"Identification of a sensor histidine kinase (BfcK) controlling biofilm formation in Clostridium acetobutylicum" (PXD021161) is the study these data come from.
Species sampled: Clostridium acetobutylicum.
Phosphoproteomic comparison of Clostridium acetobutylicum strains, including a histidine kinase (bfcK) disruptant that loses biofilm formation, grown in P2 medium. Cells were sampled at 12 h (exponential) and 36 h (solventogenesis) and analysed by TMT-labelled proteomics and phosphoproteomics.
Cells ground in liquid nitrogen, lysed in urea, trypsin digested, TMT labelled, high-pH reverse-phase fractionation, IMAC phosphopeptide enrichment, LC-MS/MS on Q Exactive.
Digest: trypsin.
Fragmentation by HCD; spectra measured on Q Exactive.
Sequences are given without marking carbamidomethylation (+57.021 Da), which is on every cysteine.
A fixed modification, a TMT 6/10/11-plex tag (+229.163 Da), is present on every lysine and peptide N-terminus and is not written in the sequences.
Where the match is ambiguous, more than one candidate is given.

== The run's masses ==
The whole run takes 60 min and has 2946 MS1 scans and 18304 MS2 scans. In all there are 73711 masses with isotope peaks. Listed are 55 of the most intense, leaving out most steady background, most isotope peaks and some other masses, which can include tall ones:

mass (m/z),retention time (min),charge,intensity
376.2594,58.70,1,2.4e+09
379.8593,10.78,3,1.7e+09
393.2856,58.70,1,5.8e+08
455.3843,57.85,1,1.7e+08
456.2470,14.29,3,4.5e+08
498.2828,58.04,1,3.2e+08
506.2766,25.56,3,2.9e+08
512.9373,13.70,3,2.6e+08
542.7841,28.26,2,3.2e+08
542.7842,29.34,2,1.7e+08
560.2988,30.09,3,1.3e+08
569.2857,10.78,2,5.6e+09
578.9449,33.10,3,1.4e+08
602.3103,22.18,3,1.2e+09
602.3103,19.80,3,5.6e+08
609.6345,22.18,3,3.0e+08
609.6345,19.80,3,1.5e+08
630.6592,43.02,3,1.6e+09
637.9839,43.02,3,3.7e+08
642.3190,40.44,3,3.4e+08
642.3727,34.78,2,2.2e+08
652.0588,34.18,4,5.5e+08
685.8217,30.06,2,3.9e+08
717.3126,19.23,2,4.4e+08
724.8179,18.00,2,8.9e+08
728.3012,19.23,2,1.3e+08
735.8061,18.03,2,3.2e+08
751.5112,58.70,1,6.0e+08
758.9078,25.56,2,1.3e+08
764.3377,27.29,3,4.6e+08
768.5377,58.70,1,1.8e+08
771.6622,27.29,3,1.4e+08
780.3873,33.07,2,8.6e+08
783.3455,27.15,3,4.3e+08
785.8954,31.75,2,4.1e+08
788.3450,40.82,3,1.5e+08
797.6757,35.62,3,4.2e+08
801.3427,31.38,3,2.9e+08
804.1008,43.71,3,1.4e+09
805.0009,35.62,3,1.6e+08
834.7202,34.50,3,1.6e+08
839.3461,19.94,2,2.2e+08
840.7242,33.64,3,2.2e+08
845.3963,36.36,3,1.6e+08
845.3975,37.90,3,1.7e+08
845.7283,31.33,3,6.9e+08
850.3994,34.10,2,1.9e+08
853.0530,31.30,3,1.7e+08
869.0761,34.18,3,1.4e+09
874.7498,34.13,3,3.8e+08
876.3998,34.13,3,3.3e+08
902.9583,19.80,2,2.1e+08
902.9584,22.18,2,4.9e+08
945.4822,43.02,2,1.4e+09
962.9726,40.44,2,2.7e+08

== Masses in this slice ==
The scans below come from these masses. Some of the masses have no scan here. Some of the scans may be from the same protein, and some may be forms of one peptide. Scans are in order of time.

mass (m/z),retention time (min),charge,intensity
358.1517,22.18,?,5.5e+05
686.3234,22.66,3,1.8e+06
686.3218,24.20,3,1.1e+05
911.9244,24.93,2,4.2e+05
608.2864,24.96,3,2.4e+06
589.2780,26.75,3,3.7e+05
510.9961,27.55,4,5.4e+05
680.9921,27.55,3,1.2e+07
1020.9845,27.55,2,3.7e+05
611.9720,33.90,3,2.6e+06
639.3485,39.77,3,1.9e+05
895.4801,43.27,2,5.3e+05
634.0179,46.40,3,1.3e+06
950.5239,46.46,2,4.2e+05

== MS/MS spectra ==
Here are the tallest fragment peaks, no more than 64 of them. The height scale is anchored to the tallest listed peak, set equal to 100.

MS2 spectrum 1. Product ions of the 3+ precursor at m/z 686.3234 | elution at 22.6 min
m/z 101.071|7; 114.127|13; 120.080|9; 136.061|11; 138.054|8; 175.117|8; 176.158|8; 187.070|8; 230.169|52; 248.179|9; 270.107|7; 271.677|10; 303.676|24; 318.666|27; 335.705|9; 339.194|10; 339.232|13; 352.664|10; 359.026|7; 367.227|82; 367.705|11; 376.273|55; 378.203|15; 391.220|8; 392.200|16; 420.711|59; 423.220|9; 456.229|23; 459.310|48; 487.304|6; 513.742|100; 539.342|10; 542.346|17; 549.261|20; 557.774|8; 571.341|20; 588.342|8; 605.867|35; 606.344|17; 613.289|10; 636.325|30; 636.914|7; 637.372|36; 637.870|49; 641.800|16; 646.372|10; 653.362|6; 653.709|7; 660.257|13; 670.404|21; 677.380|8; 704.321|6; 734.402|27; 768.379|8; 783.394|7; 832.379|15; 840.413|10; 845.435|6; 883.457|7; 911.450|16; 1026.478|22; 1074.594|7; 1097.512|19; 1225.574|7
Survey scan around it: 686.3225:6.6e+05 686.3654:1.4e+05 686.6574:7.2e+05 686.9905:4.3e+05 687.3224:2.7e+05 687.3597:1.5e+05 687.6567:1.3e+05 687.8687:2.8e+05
Assignments:
y(1) +K: 376.273
y(3) +M(+15.99)T(+79.97): 704.321
y(3)^2: 352.664
y(5) +GA: 832.379
b(1) +H: 367.227
b(4) +PGD: 636.325
b(4)^2: 318.666
b(5) +F: 783.394
b(5)^2: 392.200
b(6) +G: 840.413
b(6)^2: 420.711
b(7) +A: 911.450
b(7)^2: 456.229
b(8) +D: 1026.478
b(8)^2: 513.742
b(9) +A: 1097.512
b(9)^2: 549.261
b(10) +Q: 1225.574
b(10)^2: 613.289
b(11)^2 +G: 641.800
y(2)-H3PO4: 459.310
y(3)-H3PO4: 606.344
y(3)-H3PO4^2: 303.676
y(4)-H3PO4: 677.380
y(4)-H3PO4^2: 339.194
y(5)-H3PO4: 734.402
y(5)-CH4SO: 768.379
y(5)-H3PO4^2: 367.705
a(1): 339.232
a(7): 883.457
internal AD: 187.070
internal PGD: 270.107
Q immonium: 101.071
F immonium: 120.080
tag ion: 230.169
Top hit: HPGDFGADAQGAM(+15.99)T(+79.97)K (near certain, 99%)
From: Myoglobin (MB, P68082, Equus caballus), a common contaminant

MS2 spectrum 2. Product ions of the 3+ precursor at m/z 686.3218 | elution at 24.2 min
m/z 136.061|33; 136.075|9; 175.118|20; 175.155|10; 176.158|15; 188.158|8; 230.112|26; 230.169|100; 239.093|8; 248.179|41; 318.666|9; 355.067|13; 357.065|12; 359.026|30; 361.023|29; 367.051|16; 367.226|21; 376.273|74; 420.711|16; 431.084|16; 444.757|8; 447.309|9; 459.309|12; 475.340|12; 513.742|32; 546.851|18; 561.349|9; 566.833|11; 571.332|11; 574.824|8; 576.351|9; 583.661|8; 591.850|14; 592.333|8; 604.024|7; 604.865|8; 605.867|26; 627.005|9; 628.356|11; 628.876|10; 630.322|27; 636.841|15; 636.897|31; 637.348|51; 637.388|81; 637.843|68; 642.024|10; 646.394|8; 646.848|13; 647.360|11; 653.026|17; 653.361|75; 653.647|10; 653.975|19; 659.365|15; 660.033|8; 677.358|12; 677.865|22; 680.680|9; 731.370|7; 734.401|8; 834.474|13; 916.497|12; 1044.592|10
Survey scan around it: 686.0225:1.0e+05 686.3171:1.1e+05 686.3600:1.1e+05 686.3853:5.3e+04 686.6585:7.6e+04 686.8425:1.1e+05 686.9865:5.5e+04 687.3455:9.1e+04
The same precursor as scan 1, but 2 min later. The peaks in common include that scan's b(1), b(4)^2, b(6)^2, b(8)^2 and y(1).
Assignments:
y(1) +K: 376.273
b(1) +H: 367.226
b(4)^2 +PGD: 318.666
b(6)^2 +FG: 420.711
b(8)^2 +AD: 513.742
y(2)-H3PO4: 459.309
y(5)-H3PO4: 734.401
tag ion: 230.169
Top hit: HPGDFGADAQGAM(+15.99)T(+79.97)K (very likely, 90%)
From: Myoglobin (MB, P68082, Equus caballus), a common contaminant

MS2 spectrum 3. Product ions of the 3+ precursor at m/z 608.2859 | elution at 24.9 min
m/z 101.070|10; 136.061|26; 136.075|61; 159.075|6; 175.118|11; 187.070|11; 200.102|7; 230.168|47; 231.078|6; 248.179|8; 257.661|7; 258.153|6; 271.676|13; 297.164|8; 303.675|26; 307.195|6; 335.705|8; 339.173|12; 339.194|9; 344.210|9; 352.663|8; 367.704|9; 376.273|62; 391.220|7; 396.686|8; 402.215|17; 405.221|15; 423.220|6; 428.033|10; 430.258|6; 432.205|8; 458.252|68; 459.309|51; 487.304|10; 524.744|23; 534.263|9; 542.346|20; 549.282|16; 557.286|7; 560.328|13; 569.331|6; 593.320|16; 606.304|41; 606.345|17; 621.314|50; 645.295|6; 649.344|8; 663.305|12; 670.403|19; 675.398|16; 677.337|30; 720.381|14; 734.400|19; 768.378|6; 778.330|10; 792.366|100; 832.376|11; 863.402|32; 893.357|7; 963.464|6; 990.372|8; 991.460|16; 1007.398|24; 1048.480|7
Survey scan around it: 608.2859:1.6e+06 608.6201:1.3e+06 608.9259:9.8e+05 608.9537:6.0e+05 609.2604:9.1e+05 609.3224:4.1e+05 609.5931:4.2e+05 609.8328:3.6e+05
Against scan 1, this peptide measures about 234.11 Da lighter. Recurring here: scan 1's y(1), y(3)^2 and y(5). Moved by the same mass: that scan's b(4) to 402.215 (b(2) here), b(5) to 549.282 (b(3) here), b(6) to 606.304 (b(4) here), b(7) to 677.337 (b(5) here), b(8) to 792.366 (b(6) here).
Assignments:
y(1) +K: 376.273
y(2) +T(+79.97): 557.286
y(3)^2 +M(+15.99): 352.663
y(5) +GA: 832.376
b(2) +GD: 402.215
b(3) +F: 549.282
b(4) +G: 606.304
b(5) +A: 677.337
b(6) +D: 792.366
b(7) +A: 863.402
b(8) +Q: 991.460
b(9) +G: 1048.480
y(2)-H3PO4: 459.309
y(3)-H3PO4: 606.345
y(3)-H3PO4^2: 303.675
y(4)-H3PO4^2: 339.194
y(5)-H3PO4: 734.400
y(5)-CH4SO: 768.378
y(5)-H3PO4^2: 367.704
a(5): 649.344
a(8): 963.464
internal AD-CO: 159.075
internal AD: 187.070
internal AQ: 200.102
Q immonium: 101.070
tag ion: 230.168
Top hit: GDFGADAQGAM(+15.99)T(+79.97)K (near certain, 99%)
From: Myoglobin (MB, P68082, Equus caballus), a common contaminant

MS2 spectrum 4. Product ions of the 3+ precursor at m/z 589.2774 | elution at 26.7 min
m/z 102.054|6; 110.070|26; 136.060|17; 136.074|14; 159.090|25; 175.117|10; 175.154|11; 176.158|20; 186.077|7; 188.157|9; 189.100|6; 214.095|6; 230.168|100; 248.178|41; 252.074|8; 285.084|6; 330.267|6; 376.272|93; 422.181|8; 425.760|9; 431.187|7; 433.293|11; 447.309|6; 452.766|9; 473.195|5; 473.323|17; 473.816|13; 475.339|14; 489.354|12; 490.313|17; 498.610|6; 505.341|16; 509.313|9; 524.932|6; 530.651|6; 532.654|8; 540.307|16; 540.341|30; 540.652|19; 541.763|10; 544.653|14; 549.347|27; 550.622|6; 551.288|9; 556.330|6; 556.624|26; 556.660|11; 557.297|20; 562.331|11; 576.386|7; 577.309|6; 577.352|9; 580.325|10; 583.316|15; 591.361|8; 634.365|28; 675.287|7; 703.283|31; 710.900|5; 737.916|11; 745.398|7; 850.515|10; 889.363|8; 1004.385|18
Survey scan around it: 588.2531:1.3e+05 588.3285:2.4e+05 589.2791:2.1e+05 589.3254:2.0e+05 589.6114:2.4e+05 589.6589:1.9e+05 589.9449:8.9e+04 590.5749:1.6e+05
Assignments:
y(1) +K: 376.272
y(2) +N: 490.313
y(4) +GS: 634.365
b(1) +Y(+79.97): 473.195
b(3) +TE: 703.283
b(4) +W: 889.363
b(5) +D: 1004.385
y(5)-NH3: 745.398
a(3): 675.287
E immonium: 102.054
Y immonium: 136.074
W immonium: 159.090
tag ion: 230.168
Top hit: Y(+79.97)TEWDQGSNK (near certain, 99%)
From: LPS glycosyltransferase (CA_C1053, Q97K66)

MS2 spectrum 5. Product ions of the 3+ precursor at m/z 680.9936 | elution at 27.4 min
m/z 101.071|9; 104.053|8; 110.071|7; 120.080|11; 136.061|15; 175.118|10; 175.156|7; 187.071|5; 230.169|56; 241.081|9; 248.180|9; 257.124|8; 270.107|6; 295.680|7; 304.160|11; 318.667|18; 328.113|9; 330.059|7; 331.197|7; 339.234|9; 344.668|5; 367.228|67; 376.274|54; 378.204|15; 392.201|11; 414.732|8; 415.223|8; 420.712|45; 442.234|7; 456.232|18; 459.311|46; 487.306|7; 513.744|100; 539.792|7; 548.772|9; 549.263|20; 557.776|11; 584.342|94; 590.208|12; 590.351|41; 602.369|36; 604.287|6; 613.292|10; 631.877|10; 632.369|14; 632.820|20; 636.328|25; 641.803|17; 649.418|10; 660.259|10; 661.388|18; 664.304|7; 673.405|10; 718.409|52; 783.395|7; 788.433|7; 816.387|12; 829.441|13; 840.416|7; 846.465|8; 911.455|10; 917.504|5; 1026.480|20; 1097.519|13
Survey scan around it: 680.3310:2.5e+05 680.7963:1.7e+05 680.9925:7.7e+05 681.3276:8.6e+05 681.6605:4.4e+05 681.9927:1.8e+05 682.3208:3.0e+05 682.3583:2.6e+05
Relative to scan 2, this peptide measures about 15.98 Da lighter. Shared peaks include that scan's b(1), b(4)^2, b(6)^2, b(8)^2 and y(1).
Assignments:
y(1) +K: 376.274
y(3)^2 +MT(+79.97): 344.668
y(5) +GA: 816.387
b(1) +H: 367.228
b(4) +PGD: 636.328
b(4)^2: 318.667
b(5) +F: 783.395
b(5)^2: 392.201
b(6) +G: 840.416
b(6)^2: 420.712
b(7) +A: 911.455
b(7)^2: 456.232
b(8) +D: 1026.480
b(8)^2: 513.744
b(9) +A: 1097.519
b(9)^2: 549.263
b(10)^2 +Q: 613.292
b(11)^2 +G: 641.803
y(2)-H3PO4: 459.311
y(3)-H3PO4: 590.351
y(3)-H3PO4^2: 295.680
y(4)-H3PO4: 661.388
y(4)-H3PO4^2: 331.197
y(5)-H3PO4: 718.409
y(6)-H3PO4: 846.465
y(7)-H3PO4: 917.504
b(10)-H2O^2: 604.287
a(1): 339.234
internal AD: 187.071
internal AQG: 257.124
internal PGD: 270.107
Q immonium: 101.071
M immonium: 104.053
H immonium: 110.071
F immonium: 120.080
tag ion: 230.169
Top hit: HPGDFGADAQGAMT(+79.97)K (near certain, 99%)
From: Myoglobin (MB, P68082, Equus caballus), a common contaminant

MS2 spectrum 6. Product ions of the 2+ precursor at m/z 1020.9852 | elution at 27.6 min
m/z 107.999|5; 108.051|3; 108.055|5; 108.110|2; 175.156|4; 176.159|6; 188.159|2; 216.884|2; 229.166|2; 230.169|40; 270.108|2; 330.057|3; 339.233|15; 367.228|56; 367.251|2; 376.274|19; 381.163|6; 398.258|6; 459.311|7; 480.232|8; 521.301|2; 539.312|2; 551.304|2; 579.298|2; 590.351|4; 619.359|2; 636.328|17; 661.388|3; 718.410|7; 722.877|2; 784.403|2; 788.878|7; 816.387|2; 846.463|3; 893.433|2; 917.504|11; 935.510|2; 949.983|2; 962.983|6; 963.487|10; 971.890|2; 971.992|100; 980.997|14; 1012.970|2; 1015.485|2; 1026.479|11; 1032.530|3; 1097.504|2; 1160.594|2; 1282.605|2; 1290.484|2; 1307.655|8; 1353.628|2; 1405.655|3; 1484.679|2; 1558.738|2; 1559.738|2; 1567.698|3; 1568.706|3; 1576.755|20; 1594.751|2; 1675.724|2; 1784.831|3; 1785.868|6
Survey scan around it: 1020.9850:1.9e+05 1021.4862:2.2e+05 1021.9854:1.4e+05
The same neutral mass as scan 5, in a different charge state and at about the same time. The peaks in common include that scan's b(1), b(4), b(8), b(9), y(1) and y(5).
Assignments:
y(1) +K: 376.274
y(5): 816.387
y(7) +AQ: 1015.485
y(11): 1405.655
b(1) +H: 367.228
b(3) +PG: 521.301
b(4) +D: 636.328
b(8): 1026.479
b(9) +A: 1097.504
b(11) +QG: 1282.605
b(12) +A: 1353.628
b(13) +M: 1484.679
y(2)-H3PO4: 459.311
y(3)-H3PO4: 590.351
y(4)-H3PO4: 661.388
y(5)-H3PO4: 718.410
y(6)-H3PO4: 846.463
y(7)-H3PO4: 917.504
y(8)-H3PO4: 1032.530
y(10)-H3PO4: 1160.594
y(11)-H3PO4: 1307.655
y(14)-H3PO4: 1576.755
y(14)-H3PO4^2: 788.878
b(7)-H2O: 893.433
b(14)-H3PO4: 1567.698
a(1): 339.233
parent-H3PO4^2: 971.992
internal PGD: 270.108
tag ion: 230.169
b(14)-H3PO4 13C: 1568.706
Top hit: HPGDFGADAQGAMT(+79.97)K (near certain, 99%)
From: Myoglobin (MB, P68082, Equus caballus), a common contaminant

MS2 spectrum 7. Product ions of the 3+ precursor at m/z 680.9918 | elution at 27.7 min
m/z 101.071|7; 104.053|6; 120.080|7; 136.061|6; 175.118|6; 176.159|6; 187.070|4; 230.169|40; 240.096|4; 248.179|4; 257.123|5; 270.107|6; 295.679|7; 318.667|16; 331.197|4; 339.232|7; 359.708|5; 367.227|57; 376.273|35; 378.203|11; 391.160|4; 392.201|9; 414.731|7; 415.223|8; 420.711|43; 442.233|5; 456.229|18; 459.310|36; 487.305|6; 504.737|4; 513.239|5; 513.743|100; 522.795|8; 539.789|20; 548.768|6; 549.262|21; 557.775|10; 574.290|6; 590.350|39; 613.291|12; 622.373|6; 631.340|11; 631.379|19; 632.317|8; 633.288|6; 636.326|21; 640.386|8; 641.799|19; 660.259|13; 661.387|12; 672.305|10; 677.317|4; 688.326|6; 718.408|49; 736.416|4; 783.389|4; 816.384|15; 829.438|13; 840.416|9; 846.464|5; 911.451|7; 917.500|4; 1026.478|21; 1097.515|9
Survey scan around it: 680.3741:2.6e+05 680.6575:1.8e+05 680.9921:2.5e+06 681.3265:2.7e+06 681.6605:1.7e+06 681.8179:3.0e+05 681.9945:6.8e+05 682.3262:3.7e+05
Same neutral mass as scan 6, in a different charge state and at about the same time. Shared peaks include scan 6's b(1), b(4), b(8), b(9), y(1) and y(5).
Assignments:
y(1) +K: 376.273
y(3) +MT(+79.97): 688.326
y(5) +GA: 816.384
b(1) +H: 367.227
b(4) +PGD: 636.326
b(4)^2: 318.667
b(5) +F: 783.389
b(5)^2: 392.201
b(6) +G: 840.416
b(6)^2: 420.711
b(7) +A: 911.451
b(7)^2: 456.229
b(8) +D: 1026.478
b(8)^2: 513.743
b(9) +A: 1097.515
b(9)^2: 549.262
b(10)^2 +Q: 613.291
b(11)^2 +G: 641.799
b(12)^2 +A: 677.317
y(2)-H3PO4: 459.310
y(3)-H3PO4: 590.350
y(3)-H3PO4^2: 295.679
y(4)-H3PO4: 661.387
y(4)-H3PO4^2: 331.197
y(5)-H3PO4: 718.408
y(5)-H3PO4^2: 359.708
y(6)-H3PO4: 846.464
y(7)-H3PO4: 917.500
b(8)-H2O^2: 504.737
b(11)-NH3^2: 633.288
a(1): 339.232
internal AD: 187.070
internal AQG: 257.123
internal PGD: 270.107
internal DFGA: 391.160
Q immonium: 101.071
M immonium: 104.053
F immonium: 120.080
tag ion: 230.169
Top hit: HPGDFGADAQGAMT(+79.97)K (near certain, 99%)
From: Myoglobin (MB, P68082, Equus caballus), a common contaminant

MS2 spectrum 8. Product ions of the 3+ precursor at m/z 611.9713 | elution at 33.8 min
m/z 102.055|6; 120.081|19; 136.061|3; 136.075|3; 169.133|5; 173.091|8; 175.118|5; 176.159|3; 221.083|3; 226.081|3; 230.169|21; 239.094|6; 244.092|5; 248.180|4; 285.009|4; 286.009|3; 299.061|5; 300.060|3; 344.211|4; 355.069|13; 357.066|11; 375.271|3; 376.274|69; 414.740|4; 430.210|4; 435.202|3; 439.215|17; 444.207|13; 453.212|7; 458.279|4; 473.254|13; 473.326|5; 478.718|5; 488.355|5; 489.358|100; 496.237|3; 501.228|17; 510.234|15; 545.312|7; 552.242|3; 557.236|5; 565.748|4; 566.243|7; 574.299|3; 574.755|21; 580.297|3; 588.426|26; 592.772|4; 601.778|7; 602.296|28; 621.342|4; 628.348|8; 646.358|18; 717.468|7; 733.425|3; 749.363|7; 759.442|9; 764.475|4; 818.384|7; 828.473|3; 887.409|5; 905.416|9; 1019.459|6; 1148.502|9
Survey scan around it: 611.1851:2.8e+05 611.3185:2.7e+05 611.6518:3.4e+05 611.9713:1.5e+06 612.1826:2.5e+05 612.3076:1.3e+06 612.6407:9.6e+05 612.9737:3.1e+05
Assignments:
y(1) +K: 376.274
y(2) +I: 489.358
y(3) +V: 588.426
y(4) +E: 717.468
b(1) +N: 344.211
b(2) +E: 473.254
b(3) +E: 602.296
b(4) +F: 749.363
b(5)-H3PO4: 818.384
b(6)-H3PO4: 905.416
b(7)-H3PO4: 1019.459
b(8)-H3PO4: 1148.502
a(3): 574.299
internal NE-H2O: 226.081
internal NE: 244.092
E immonium: 102.055
F immonium: 120.081
tag ion: 230.169
Top hit: NEEFS(+79.97)SNEVIK (likely, 75%) or NEEFSS(+79.97)NEVIK (long shot, 25%)
The doubt is over which residue is modified.
From: Solo B3/4 domain (OB-fold DNA/RNA-binding) of Phe-aaRS-beta (CA_P0113, Q97TI8)

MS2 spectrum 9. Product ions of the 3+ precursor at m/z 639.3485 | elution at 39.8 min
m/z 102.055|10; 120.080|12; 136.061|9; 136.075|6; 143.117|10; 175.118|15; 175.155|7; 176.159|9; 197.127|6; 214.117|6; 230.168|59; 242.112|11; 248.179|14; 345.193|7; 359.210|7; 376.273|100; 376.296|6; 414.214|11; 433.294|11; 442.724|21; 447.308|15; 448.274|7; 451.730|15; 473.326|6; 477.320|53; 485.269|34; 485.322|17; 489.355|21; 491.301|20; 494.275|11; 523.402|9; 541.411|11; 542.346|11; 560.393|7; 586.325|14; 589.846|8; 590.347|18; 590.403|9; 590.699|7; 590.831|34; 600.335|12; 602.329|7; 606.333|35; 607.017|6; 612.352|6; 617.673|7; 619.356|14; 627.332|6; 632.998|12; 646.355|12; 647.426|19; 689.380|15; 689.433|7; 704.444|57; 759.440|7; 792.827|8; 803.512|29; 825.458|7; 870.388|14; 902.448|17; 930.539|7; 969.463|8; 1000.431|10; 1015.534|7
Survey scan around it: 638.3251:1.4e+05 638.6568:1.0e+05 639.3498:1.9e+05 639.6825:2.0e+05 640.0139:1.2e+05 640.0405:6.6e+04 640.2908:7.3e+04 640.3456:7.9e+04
Assignments:
y(1) +K: 376.273
y(2) +T: 477.320
y(3) +I: 590.403
y(4) +G: 647.426
y(5) +G: 704.444
y(6) +V: 803.512
b(3) +GVV: 485.322
b(4) +G: 542.346
b(5) +M(+15.99): 689.380
b(8) +S(+79.97)SG: 1000.431
b(8)-H3PO4: 902.448
b(9)-H3PO4: 1015.534
internal VGG: 214.117
tag ion: 230.168
Top hit: GVVGM(+15.99)S(+79.97)SGIVGGITK (toss-up, 50%) or GVVGM(+15.99)SS(+79.97)GIVGGITK (toss-up, 45%)
The doubt is over which residue is modified.
From: Uncharacterized protein from alkaline shock protein family, YQHY B.subtilis ortholog (CA_C2085, Q97HC7)

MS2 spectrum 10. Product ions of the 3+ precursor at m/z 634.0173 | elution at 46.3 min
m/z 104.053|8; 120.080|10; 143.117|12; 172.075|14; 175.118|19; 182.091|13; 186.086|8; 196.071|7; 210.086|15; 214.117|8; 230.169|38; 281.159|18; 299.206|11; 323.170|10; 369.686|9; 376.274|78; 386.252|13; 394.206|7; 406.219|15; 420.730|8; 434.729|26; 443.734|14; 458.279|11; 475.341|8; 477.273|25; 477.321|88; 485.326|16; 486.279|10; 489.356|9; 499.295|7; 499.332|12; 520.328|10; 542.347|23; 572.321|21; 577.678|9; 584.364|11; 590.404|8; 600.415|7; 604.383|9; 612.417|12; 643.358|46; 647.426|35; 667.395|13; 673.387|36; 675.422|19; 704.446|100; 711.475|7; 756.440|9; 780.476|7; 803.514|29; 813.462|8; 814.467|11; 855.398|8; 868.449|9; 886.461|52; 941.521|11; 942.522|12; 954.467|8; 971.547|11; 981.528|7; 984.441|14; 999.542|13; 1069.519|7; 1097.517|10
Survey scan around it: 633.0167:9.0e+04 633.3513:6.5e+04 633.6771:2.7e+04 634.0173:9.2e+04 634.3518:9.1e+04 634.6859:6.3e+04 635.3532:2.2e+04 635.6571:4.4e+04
Assignments:
y(1) +K: 376.274
y(2) +T: 477.321
y(3) +I: 590.404
y(4) +G: 647.426
y(5) +G: 704.446
y(6) +V: 803.514
b(3) +GVV: 485.326
b(4) +G: 542.347
b(5) +M: 673.387
b(8) +SS(+79.97)G: 984.441
b(9) +I: 1097.517
b(8)-H3PO4: 886.461
b(9)-H3PO4: 999.542
a(9): 1069.519
internal VGG: 214.117
M immonium: 104.053
tag ion: 230.169
Top hit: GVVGMSS(+79.97)GIVGGITK (toss-up, 60%) or GVVGMS(+79.97)SGIVGGITK (long shot, 35%)
The doubt is over which residue is modified.
From: Uncharacterized protein from alkaline shock protein family, YQHY B.subtilis ortholog (CA_C2085, Q97HC7)

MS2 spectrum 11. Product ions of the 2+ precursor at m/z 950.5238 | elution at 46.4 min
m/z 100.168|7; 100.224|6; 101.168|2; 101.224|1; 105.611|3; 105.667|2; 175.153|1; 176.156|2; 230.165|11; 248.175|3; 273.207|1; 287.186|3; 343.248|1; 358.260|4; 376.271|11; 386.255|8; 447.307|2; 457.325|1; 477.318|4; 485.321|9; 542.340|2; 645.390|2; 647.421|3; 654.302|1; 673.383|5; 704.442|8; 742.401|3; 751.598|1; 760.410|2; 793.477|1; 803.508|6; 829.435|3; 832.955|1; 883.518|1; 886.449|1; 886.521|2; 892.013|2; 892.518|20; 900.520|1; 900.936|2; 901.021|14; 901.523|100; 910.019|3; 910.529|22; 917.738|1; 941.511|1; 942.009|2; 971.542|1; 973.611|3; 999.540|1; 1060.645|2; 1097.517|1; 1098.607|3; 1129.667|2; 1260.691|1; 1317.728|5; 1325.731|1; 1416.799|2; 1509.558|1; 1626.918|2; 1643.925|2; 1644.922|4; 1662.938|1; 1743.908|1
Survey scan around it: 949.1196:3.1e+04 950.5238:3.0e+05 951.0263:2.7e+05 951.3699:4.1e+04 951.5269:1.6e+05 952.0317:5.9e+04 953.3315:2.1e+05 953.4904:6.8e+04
Assignments:
y(1) +K: 376.271
y(2) +T: 477.318
y(4) +GI: 647.421
y(5) +G: 704.442
y(6) +V: 803.508
y(8) +GI: 973.611
y(9) +S: 1060.645
b(1) +G: 287.186
b(2) +V: 386.255
b(3) +V: 485.321
b(4) +G: 542.340
b(5) +M: 673.383
b(9): 1097.517
y(10)-H3PO4: 1129.667
y(12)-H3PO4: 1317.728
y(13)-H3PO4: 1416.799
b(6)-H3PO4: 742.401
b(7)-H3PO4: 829.435
b(8)-H3PO4: 886.449
b(9)-H3PO4: 999.540
b(10)-H3PO4: 1098.607
b(13)-H3PO4: 1325.731
a(2): 358.260
a(3): 457.325
a(5): 645.390
parent-H3PO4^2: 901.523
parent-H2O^2: 941.511
tag ion: 230.165
parent-H2O^2 13C: 942.009
Top hit: GVVGMS(+79.97)SGIVGGITK (toss-up, 55%) or GVVGMSS(+79.97)GIVGGITK (toss-up, 45%)
The doubt is over which residue is modified.
From: Uncharacterized protein from alkaline shock protein family, YQHY B.subtilis ortholog (CA_C2085, Q97HC7)

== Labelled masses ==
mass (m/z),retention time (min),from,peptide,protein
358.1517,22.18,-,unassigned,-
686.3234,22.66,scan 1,HPGDFGADAQGAM(+15.99)T(+79.97)K,"MB of Equus caballus, a contaminant"
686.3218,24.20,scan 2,HPGDFGADAQGAM(+15.99)T(+79.97)K,"MB of Equus caballus, a contaminant"
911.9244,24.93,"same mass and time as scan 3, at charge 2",GDFGADAQGAM(+15.99)T(+79.97)K,"MB of Equus caballus, a contaminant"
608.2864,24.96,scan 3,GDFGADAQGAM(+15.99)T(+79.97)K,"MB of Equus caballus, a contaminant"
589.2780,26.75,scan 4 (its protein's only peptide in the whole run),Y(+79.97)TEWDQGSNK,LPS glycosyltransferase (Q97K66) (rests on one peptide)
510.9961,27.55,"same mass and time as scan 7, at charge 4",HPGDFGADAQGAMT(+79.97)K,"MB of Equus caballus, a contaminant"
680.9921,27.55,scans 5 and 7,HPGDFGADAQGAMT(+79.97)K,"MB of Equus caballus, a contaminant"
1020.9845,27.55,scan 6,HPGDFGADAQGAMT(+79.97)K,"MB of Equus caballus, a contaminant"
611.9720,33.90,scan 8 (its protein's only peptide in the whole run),NEEFS(+79.97)SNEVIK (site uncertain),Solo B3/4 domain (OB-fold DNA/RNA-binding) of Phe-aaRS-beta (Q97TI8) (rests on one peptide)
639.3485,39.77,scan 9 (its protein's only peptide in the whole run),GVVGM(+15.99)S(+79.97)SGIVGGITK (site uncertain),"Uncharacterized protein from alkaline shock protein family, YQHY B.subtilis ortholog (Q97HC7) (rests on one peptide)"
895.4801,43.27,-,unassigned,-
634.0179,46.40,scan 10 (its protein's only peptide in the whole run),GVVGMSS(+79.97)GIVGGITK (site uncertain),"Uncharacterized protein from alkaline shock protein family, YQHY B.subtilis ortholog (Q97HC7) (rests on one peptide)"
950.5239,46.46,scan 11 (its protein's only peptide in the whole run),GVVGMS(+79.97)SGIVGGITK (site uncertain),"Uncharacterized protein from alkaline shock protein family, YQHY B.subtilis ortholog (Q97HC7) (rests on one peptide)"

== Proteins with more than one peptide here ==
- Scans 1, 2, 3, 5, 6 and 7: 2 peptides of Myoglobin (MB, P68082, Equus caballus), a common contaminant. These scans cover residues 120-134 of its 154 residues.